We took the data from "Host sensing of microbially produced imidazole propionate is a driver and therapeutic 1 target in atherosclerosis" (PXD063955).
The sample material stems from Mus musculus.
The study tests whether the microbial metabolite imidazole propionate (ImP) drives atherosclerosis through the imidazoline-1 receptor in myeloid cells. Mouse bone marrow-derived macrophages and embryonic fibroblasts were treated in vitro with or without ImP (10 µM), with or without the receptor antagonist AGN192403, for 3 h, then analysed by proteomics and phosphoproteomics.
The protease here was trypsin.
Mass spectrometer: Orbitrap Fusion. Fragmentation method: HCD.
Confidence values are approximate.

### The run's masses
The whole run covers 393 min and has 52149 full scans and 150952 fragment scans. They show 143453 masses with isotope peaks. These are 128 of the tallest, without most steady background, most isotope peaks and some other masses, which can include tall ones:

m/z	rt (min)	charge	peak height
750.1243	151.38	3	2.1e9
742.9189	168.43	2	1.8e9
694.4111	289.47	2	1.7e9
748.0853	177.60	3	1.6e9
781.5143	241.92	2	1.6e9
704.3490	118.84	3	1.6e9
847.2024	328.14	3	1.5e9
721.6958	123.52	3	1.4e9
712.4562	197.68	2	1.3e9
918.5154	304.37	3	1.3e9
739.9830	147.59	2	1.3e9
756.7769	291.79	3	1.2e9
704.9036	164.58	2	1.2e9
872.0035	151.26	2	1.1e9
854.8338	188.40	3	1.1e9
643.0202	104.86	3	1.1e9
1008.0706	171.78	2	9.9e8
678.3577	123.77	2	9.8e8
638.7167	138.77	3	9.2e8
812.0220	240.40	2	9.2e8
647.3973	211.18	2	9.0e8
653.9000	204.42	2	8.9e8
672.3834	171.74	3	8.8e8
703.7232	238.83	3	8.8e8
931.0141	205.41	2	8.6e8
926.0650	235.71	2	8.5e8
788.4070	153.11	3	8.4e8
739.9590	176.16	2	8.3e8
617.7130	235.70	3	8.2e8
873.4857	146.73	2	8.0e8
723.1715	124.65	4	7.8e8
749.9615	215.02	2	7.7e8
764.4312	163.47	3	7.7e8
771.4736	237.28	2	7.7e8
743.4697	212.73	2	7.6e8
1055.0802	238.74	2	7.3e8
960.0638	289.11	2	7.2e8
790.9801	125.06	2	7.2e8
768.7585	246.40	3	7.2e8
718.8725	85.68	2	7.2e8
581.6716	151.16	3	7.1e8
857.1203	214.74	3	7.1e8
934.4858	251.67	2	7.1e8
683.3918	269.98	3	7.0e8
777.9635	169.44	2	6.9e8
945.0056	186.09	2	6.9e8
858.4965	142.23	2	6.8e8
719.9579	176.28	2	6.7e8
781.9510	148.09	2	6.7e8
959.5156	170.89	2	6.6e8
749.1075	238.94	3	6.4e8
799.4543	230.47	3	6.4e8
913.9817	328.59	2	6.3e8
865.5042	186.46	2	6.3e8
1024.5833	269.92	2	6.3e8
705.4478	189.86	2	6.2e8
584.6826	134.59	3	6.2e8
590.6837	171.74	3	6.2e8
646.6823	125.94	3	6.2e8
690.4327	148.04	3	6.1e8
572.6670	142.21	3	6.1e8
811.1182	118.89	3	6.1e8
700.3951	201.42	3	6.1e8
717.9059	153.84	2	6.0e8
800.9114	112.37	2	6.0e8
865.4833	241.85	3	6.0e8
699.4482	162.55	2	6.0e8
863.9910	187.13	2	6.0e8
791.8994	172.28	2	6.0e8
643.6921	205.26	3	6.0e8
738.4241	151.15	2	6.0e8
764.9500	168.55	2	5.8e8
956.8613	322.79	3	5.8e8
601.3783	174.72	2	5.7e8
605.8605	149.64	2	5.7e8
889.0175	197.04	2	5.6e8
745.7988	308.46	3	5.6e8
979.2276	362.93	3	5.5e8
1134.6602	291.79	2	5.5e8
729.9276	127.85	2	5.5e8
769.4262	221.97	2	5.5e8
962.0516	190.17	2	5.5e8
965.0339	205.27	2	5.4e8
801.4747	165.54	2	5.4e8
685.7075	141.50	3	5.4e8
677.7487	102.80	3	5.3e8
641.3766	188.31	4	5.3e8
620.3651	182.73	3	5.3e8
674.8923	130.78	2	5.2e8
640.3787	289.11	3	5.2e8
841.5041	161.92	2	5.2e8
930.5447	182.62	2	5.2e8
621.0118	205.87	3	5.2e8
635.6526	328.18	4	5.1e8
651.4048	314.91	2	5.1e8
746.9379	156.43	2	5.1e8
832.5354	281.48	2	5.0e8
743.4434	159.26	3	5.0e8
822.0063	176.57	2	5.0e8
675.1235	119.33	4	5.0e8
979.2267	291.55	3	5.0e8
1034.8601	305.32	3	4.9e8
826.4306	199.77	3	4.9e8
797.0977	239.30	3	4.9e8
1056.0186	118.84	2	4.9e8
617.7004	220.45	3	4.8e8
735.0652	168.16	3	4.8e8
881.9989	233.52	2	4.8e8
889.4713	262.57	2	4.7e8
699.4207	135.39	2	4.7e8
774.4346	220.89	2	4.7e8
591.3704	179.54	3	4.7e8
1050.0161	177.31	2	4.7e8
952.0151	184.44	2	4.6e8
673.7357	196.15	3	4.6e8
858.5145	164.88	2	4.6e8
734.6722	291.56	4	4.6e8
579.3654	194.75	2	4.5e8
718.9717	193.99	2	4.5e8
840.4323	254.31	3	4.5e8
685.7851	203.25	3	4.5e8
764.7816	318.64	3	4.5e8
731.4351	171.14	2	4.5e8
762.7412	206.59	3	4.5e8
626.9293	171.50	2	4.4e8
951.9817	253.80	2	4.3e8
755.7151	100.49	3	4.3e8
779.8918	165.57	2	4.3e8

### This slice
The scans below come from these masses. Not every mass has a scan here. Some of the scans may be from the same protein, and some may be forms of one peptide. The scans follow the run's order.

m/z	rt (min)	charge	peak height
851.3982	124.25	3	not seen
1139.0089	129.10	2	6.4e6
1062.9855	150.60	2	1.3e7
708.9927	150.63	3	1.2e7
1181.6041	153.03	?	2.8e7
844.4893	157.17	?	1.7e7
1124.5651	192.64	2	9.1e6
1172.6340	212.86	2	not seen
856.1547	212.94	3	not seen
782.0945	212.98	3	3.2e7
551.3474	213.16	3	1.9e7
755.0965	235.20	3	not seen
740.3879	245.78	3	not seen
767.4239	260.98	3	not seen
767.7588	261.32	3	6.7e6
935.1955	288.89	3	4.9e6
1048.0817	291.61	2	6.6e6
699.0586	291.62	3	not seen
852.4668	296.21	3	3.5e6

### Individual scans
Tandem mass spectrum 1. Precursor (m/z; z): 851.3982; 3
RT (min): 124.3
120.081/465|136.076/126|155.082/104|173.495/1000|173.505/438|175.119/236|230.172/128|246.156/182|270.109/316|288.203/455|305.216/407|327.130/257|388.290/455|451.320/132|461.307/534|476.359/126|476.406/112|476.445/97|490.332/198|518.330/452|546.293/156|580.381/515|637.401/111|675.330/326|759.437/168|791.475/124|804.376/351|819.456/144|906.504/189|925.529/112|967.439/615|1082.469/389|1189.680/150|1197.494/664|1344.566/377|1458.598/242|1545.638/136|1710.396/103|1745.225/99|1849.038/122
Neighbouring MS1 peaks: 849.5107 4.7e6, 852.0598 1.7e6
Peak assignments:
120.081: F immonium
136.076: Y immonium
155.082: internal GP
175.119: y1
270.109: internal PGD
288.203: y2
305.216: whole tag
327.130: internal GPGD
490.332: internal K(tmtpro)G
546.293: y4
580.381: b2
637.401: b3
675.330: y5
791.475: b5
804.376: y6
906.504: b6
967.439: y7
1082.469: y8
1197.494: y9
1344.566: y10
1458.598: y11
1545.638: y12
Peptide call: FK(tmtpro)GPGDTSNFDDYEEEEIR, probability 0.99
Source protein: cAMP-dependent protein kinase catalytic subunit alpha (Prkaca, P05132)

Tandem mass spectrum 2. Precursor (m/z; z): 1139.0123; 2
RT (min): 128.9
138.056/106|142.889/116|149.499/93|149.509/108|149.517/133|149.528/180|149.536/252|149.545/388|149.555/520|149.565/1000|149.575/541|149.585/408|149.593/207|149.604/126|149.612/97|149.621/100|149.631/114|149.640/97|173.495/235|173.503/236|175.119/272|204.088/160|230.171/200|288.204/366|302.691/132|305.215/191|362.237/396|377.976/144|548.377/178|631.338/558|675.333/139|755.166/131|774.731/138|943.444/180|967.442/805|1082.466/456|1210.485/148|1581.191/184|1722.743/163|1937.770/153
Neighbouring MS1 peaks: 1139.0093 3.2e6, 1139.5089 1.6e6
Compared with scan 1, the neutral mass is about 275.16 Da lighter. Shared peaks include that scan's y1, y2, y5, y7 and y8. Moved by the same mass: that scan's b3 to 362.237 (b1 here), b6 to 631.338 (b4 here).
Peak assignments:
175.119: y1
288.204: y2
305.215: whole tag
362.237: b1
631.338: b4
675.333: y5
967.442: y7
1082.466: y8
Peptide call: (tmtpro)-GPGDTSNFDDYEEEEIR, probability 0.90
Source protein: cAMP-dependent protein kinase catalytic subunit alpha (Prkaca, P05132)

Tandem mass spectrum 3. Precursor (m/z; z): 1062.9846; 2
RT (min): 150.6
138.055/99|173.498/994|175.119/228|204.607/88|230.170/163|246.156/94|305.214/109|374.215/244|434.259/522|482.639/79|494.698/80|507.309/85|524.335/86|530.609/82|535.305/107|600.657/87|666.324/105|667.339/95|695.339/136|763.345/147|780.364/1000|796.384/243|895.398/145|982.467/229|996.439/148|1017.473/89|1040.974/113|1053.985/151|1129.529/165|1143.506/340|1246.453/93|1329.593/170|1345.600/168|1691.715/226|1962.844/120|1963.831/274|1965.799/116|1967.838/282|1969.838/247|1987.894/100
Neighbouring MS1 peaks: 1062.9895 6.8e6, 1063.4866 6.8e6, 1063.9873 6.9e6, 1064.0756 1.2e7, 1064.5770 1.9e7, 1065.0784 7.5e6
Peak assignments:
175.119: y1
246.156: y2
305.214: whole tag
374.215: y3
434.259: b1
507.309: a2
535.305: b2
666.324: y5
667.339: a3
695.339: b3
763.345: y6-NH3
780.364: y6
796.384: b4
895.398: y7
982.467: b5
996.439: y8
1053.985: prec-H2O²⁺
1129.529: b6
1143.506: y9
1329.593: y10
1345.600: b8
1691.715: y13
Peptide call: (tmtpro)-ETC(cam)TWFTDNYEQAR, probability 0.99
Source protein: GDP-L-fucose synthase (Gfus, P23591)

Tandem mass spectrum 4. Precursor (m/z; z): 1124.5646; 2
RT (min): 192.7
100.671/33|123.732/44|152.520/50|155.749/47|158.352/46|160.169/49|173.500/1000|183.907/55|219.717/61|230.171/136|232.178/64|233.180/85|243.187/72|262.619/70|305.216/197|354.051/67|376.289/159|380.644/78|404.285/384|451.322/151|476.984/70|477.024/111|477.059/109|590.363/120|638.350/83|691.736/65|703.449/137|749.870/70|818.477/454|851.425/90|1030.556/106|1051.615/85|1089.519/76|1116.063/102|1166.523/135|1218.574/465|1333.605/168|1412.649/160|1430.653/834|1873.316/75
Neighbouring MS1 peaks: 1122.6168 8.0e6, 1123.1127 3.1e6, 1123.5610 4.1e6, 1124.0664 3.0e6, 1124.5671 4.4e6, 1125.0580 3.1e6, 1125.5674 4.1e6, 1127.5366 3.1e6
Peak assignments:
305.216: whole tag
376.289: a1
404.285: b1
590.363: b2
703.449: b3
818.477: b4
1030.556: b6
1116.063: prec-NH3²⁺
1218.574: y11
1333.605: y12
1412.649: y13-H2O
1430.653: y13
Peptide call: (tmtpro)-VWLDPN(deam)ETNEIANANSR, probability 0.90
Source protein: Large ribosomal subunit protein eL19 (Rpl19, P84099)

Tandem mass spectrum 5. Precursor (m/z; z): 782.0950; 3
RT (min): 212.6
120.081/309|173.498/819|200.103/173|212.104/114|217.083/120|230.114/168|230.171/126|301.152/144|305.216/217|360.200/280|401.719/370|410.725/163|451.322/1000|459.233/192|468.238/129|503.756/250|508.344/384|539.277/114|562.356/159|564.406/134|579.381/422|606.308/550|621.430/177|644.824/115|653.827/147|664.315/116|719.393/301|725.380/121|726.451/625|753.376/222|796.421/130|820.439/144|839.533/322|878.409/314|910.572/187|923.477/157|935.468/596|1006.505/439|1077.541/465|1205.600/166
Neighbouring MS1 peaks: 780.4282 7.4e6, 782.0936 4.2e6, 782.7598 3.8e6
Peak assignments:
120.081: F immonium
200.103: internal AQ
212.104: internal QT-H2O
217.083: internal TD
230.114: internal QT
301.152: internal AQT
305.216: whole tag
451.322: y1
562.356: y2-NH3
579.381: y2
606.308: b3
719.393: b4
726.451: y3
820.439: b5
839.533: y4
910.572: y5
935.468: b6
1006.505: b7
1077.541: b8
1205.600: b9
Peptide call: (tmtpro)-DADLTDAAQTQALFQK(tmtpro), probability 0.99
Source protein: GDP-L-fucose synthase (Gfus, P23591)

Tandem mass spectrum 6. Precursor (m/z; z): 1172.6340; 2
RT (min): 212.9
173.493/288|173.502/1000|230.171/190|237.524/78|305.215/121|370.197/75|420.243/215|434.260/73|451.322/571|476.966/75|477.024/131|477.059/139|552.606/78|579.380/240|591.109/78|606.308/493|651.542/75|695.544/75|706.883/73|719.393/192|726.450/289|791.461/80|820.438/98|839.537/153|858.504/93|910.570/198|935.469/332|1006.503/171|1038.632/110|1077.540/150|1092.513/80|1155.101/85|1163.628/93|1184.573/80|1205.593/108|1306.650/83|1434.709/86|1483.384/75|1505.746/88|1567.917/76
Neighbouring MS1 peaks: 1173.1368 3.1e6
The same neutral mass as scan 5, in a different charge state and at about the same time. Shared peaks include scan 5's b7, b8, b9, y1, y2, y3, y4 and y5.
Peak assignments:
305.215: whole tag
420.243: b1
451.322: y1
579.380: y2
606.308: b3
719.393: b4
726.450: y3
820.438: b5
839.537: y4
910.570: y5
935.469: b6
1006.503: b7
1038.632: y6
1077.540: b8
1163.628: prec-H2O²⁺
1205.593: b9
1306.650: b10
1434.709: b11
1505.746: b12
Peptide call: (tmtpro)-DADLTDAAQTQALFQK(tmtpro), probability 0.99
Source protein: GDP-L-fucose synthase (Gfus, P23591)

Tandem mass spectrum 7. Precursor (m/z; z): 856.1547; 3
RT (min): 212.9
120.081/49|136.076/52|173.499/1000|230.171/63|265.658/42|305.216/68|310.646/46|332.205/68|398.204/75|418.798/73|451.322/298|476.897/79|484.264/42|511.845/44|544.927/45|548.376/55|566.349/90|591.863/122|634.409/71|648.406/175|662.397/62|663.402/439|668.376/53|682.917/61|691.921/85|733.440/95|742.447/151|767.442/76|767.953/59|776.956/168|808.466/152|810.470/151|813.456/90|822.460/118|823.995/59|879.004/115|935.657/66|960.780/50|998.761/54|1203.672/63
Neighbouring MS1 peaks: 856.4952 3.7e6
Peak assignments:
120.081: F immonium
305.216: whole tag
332.205: y3²⁺
418.798: b2²⁺
451.322: y1
511.845: b4²⁺
566.349: y2
591.863: b5²⁺
648.406: b6²⁺
663.402: y3
682.917: b7-H2O²⁺
691.921: b7²⁺
733.440: b8-H2O²⁺
742.447: b8²⁺
810.470: y4
813.456: b9-H2O²⁺
822.460: b9²⁺
879.004: b10²⁺
935.657: b3
Peptide call: (tmtpro)-K(tmtpro)VVSC(cam)LSTC(cam)IFPDK(tmtpro), probability 0.99
Source protein: GDP-L-fucose synthase (Gfus, P23591)

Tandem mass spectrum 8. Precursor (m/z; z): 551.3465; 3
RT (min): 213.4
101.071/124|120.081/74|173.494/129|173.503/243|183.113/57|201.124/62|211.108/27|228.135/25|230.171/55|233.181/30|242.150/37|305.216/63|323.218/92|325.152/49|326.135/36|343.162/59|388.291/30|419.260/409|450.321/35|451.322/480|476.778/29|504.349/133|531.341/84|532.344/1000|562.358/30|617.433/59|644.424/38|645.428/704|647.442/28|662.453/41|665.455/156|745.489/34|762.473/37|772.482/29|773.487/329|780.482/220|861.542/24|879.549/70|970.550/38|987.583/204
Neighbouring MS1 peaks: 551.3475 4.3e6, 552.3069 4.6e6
Peak assignments:
101.071: Q immonium
228.135: internal QV
242.150: internal LQ
305.216: whole tag
343.162: internal QVD
419.260: b1
451.322: y1
504.349: a2
532.344: b2
617.433: a3
645.428: b3
647.442: y3-H2O
665.455: y3
745.489: a4
762.473: y4-H2O
773.487: b4
780.482: y4
861.542: y5-H2O
879.549: y5
970.550: b6-NH3
987.583: b6
Peptide call: (tmtpro)-NLLQVDLTK(tmtpro), probability 0.99
Source protein: cAMP-dependent protein kinase catalytic subunit alpha (Prkaca, P05132) (or a close relative)

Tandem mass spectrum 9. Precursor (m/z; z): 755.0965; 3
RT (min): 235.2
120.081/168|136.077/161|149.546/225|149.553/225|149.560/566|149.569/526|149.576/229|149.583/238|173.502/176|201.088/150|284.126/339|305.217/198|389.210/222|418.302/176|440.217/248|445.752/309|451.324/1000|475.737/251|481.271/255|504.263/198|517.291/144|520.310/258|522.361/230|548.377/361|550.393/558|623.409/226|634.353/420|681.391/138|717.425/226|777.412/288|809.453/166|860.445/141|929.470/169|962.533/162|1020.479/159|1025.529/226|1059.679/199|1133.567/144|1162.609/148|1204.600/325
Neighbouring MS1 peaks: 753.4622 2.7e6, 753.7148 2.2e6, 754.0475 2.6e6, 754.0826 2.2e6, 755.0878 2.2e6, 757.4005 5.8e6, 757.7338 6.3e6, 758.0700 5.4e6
Peak assignments:
284.126: internal PAD
305.217: whole tag
451.324: y1
550.393: y2
634.353: b3
860.445: b5
1020.479: b6
1059.679: y7
1133.567: b7
1204.600: b8
Peptide call: (tmtpro)-NNTPEC(cam)LAPADLLVK(tmtpro), probability 0.98
Source protein: Abasic site processing protein HMCES (Hmces, Q8R1M0)

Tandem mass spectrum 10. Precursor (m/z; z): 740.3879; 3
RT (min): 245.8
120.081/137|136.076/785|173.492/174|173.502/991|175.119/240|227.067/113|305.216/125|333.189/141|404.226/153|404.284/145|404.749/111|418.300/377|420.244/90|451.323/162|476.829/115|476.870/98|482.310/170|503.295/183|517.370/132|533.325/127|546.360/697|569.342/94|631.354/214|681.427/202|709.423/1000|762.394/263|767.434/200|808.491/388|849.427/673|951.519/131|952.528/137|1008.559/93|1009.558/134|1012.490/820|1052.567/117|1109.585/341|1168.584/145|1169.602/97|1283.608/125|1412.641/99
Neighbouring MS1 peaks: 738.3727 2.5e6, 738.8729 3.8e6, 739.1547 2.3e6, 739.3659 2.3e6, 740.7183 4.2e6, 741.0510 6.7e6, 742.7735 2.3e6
Peak assignments:
120.081: F immonium
175.119: y1
305.216: whole tag
420.244: b1
482.310: y4
533.325: b2
569.342: y5
767.434: b4
951.519: y9
952.528: y9 M+1
1008.559: y10
Peptide call: (tmtpro)-DLFSLDSEGPSPTSPPLR, probability 0.90
Source protein: PAXIP1-associated glutamate-rich protein 1A (Pagr1a, Q99L02)
Likely also present: (tmtpro)-LQYVEDGVYSMQVASAR (3+, m/z 740.72): y3 333.189, y4 404.226, y5 503.295, b2 546.360, y6 631.354, b3 709.423, y7 762.394, b4 808.491, y8 849.427, y9 1012.490, b6 1052.567, b7 1109.585, y11 1168.584, y12 1283.608

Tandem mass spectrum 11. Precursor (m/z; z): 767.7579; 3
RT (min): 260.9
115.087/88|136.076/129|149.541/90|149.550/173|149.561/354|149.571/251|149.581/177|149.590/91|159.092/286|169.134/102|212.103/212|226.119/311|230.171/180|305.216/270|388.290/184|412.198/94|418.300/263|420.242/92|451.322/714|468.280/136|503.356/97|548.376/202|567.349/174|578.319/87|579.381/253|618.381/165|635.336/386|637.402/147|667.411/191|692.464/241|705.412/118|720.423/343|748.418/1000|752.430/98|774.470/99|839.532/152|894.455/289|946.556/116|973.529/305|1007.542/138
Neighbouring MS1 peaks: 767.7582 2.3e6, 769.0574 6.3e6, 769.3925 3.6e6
Peak assignments:
159.092: W immonium
305.216: whole tag
412.198: internal PQW
420.242: b1
451.322: y1
578.319: b3
579.381: y2
635.336: b4
692.464: y3
720.423: a5
748.418: b5
839.532: y4
973.529: b7
Peptide call: (tmtpro)-DASGLPQWSSQFLQK(tmtpro) as its M+1 isotope, probability 0.99
Source protein: Abasic site processing protein HMCES (Hmces, Q8R1M0)

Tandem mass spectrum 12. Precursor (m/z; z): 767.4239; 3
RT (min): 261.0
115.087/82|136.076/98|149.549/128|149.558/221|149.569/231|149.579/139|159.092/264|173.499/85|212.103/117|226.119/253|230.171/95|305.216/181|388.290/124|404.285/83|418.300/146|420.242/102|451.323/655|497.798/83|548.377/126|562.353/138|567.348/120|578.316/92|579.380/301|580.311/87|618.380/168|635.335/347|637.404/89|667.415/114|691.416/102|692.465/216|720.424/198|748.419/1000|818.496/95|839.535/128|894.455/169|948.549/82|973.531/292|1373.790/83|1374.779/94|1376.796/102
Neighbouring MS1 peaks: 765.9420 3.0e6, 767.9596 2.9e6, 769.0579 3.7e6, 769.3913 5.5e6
Peak assignments:
159.092: W immonium
226.119: internal PQ
305.216: whole tag
420.242: b1
451.323: y1
562.353: y2-NH3
578.316: b3
579.380: y2
635.335: b4
692.465: y3
720.424: a5
748.419: b5
839.535: y4
973.531: b7
Peptide call: (tmtpro)-DASGLPQWSSQFLQK(tmtpro), probability 0.99
Source protein: Abasic site processing protein HMCES (Hmces, Q8R1M0)

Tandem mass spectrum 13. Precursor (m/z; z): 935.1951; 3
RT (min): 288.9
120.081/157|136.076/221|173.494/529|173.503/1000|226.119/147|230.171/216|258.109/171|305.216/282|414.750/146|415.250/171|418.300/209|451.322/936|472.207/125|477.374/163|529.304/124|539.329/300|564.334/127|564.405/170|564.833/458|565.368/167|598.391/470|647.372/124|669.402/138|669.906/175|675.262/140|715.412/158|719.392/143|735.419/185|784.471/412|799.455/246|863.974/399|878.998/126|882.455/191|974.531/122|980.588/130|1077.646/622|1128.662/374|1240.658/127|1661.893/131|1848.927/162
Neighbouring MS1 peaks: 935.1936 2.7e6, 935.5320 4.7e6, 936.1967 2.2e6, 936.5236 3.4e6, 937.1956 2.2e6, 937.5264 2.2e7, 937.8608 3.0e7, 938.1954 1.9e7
Peak assignments:
120.081: F immonium
258.109: internal QE
305.216: whole tag
451.322: y1
539.329: y6²⁺
564.833: b4²⁺
598.391: y2
669.906: b6²⁺
735.419: b7²⁺
784.471: y3
799.455: b8²⁺
863.974: b9²⁺
980.588: y5
1077.646: y6
1128.662: b4
Peptide call: (tmtpro)-EFK(tmtpro)DPLMQEPPVWFK(tmtpro), probability 0.99
Source protein: Sigma intracellular receptor 2 (Tmem97, Q8VD00)

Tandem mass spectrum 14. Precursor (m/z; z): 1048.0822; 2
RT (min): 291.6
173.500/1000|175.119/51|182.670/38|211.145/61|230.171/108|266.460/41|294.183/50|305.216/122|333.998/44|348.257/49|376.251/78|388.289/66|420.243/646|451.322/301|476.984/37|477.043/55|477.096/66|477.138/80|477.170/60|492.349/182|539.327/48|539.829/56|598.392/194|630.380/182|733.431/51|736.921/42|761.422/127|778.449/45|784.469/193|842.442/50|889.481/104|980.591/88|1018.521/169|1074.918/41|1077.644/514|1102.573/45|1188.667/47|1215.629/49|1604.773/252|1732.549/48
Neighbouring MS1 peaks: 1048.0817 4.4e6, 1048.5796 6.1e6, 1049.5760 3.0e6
Relative to scan 13, the neutral mass is about 708.41 Da lighter. The peaks in common include scan 13's y1, y2, y3, y5, y6 and y6²⁺. Shifted by that mass: scan 13's b4 to 420.243 (b1 here).
Peak assignments:
211.145: internal PL
294.183: internal PPV
305.216: whole tag
420.243: b1
451.322: y1
539.327: y6²⁺
539.829: y6²⁺ M+1
598.392: y2
630.380: b3
733.431: a4
761.422: b4
784.469: y3
889.481: b5
980.591: y5
1018.521: b6
1077.644: y6
Peptide call: (tmtpro)-DPLMQEPPVWFK(tmtpro), probability 0.99
Source protein: Sigma intracellular receptor 2 (Tmem97, Q8VD00)

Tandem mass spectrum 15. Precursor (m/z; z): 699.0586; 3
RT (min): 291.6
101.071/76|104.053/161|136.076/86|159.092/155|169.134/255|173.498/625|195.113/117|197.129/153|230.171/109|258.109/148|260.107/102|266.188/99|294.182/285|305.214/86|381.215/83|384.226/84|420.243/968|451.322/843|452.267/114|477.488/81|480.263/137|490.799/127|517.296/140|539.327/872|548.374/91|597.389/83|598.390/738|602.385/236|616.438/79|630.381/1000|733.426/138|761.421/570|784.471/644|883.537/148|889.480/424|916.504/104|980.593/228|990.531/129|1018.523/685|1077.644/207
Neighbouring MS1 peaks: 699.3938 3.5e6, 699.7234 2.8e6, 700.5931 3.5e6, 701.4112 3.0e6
The same neutral mass as scan 14, at another charge and at about the same time. Shared peaks include that scan's b5, b6, y1, y2, y3, y5, y6 and y6²⁺.
Peak assignments:
101.071: Q immonium
104.053: M immonium
159.092: W immonium
169.134: internal PV-CO
195.113: internal PP
197.129: internal PV
258.109: internal QE
260.107: internal MQ
294.182: internal PPV
305.214: whole tag
384.226: y3-NH3²⁺
420.243: b1
451.322: y1
480.263: internal PPVW
490.799: y5²⁺
517.296: b2
539.327: y6²⁺
598.390: y2
602.385: a3
630.381: b3
733.426: a4
761.421: b4
784.471: y3
883.537: y4
889.480: b5
980.593: y5
990.531: a6
1018.523: b6
1077.644: y6
Peptide call: (tmtpro)-DPLMQEPPVWFK(tmtpro), probability 0.99
Source protein: Sigma intracellular receptor 2 (Tmem97, Q8VD00)

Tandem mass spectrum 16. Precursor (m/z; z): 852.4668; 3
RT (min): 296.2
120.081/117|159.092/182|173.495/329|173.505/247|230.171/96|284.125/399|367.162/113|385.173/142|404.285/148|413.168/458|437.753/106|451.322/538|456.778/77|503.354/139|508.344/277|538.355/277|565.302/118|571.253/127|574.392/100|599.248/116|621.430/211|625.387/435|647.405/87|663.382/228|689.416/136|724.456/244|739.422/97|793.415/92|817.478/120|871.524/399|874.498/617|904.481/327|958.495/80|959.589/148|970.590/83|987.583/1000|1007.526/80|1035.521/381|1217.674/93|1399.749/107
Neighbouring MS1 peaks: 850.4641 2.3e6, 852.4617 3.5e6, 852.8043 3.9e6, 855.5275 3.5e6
Peak assignments:
120.081: F immonium
159.092: W immonium
284.125: internal PGE
404.285: b1
413.168: internal PGEE
451.322: y1
503.354: b2
538.355: y2
574.392: b3
599.248: internal PGEEW
625.387: y3
689.416: b4
724.456: y4
817.478: b6
871.524: y5
874.498: b7
959.589: a8
970.590: y6
987.583: b8
1399.749: b12
Peptide call: (tmtpro)-VVADGAGLPGEEWVFVSSK(tmtpro), probability 0.90
Source protein: GDP-L-fucose synthase (Gfus, P23591)

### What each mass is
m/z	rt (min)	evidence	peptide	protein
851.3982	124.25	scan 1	FK(tmtpro)GPGDTSNFDDYEEEEIR	Prkaca
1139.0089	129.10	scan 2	(tmtpro)-GPGDTSNFDDYEEEEIR	Prkaca
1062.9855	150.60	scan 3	(tmtpro)-ETC(cam)TWFTDNYEQAR	Gfus
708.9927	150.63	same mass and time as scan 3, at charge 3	(tmtpro)-ETC(cam)TWFTDNYEQAR	Gfus
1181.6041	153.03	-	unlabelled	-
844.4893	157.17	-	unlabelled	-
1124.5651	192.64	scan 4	(tmtpro)-VWLDPN(deam)ETNEIANANSR	Rpl19
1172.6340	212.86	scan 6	(tmtpro)-DADLTDAAQTQALFQK(tmtpro)	Gfus
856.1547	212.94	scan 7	(tmtpro)-K(tmtpro)VVSC(cam)LSTC(cam)IFPDK(tmtpro)	Gfus
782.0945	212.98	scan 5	(tmtpro)-DADLTDAAQTQALFQK(tmtpro)	Gfus
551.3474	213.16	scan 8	(tmtpro)-NLLQVDLTK(tmtpro)	Prkaca (or a close relative)
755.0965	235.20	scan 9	(tmtpro)-NNTPEC(cam)LAPADLLVK(tmtpro)	Hmces
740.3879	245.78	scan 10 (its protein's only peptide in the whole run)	(tmtpro)-DLFSLDSEGPSPTSPPLR	Pagr1a (rests on one peptide)
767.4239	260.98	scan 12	(tmtpro)-DASGLPQWSSQFLQK(tmtpro)	Hmces
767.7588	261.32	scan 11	(tmtpro)-DASGLPQWSSQFLQK(tmtpro) as its M+1 isotope	Hmces
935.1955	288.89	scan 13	(tmtpro)-EFK(tmtpro)DPLMQEPPVWFK(tmtpro)	Tmem97
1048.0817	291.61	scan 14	(tmtpro)-DPLMQEPPVWFK(tmtpro)	Tmem97
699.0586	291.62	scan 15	(tmtpro)-DPLMQEPPVWFK(tmtpro)	Tmem97
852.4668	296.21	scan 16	(tmtpro)-VVADGAGLPGEEWVFVSSK(tmtpro)	Gfus

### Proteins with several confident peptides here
- Scans 1, 2 and 8: 3 peptides of cAMP-dependent protein kinase catalytic subunit alpha (Prkaca, P05132). These scans cover residues 272-280 and 319-337 of its 351 residues. 1 of the peptides could also come from a close relative.
- Scans 3, 5, 6, 7 and 16: 4 peptides of GDP-L-fucose synthase (Gfus, P23591). These scans cover residues 26-60, 108-121 and 307-320 of its 321 residues.
- Scans 9, 11 and 12: 2 peptides of Abasic site processing protein HMCES (Hmces, Q8R1M0). These scans cover residues 260-274 and 306-320 of its 353 residues.
- Scans 13, 14 and 15: 2 peptides of Sigma intracellular receptor 2 (Tmem97, Q8VD00). These scans cover residues 53-67 of its 176 residues.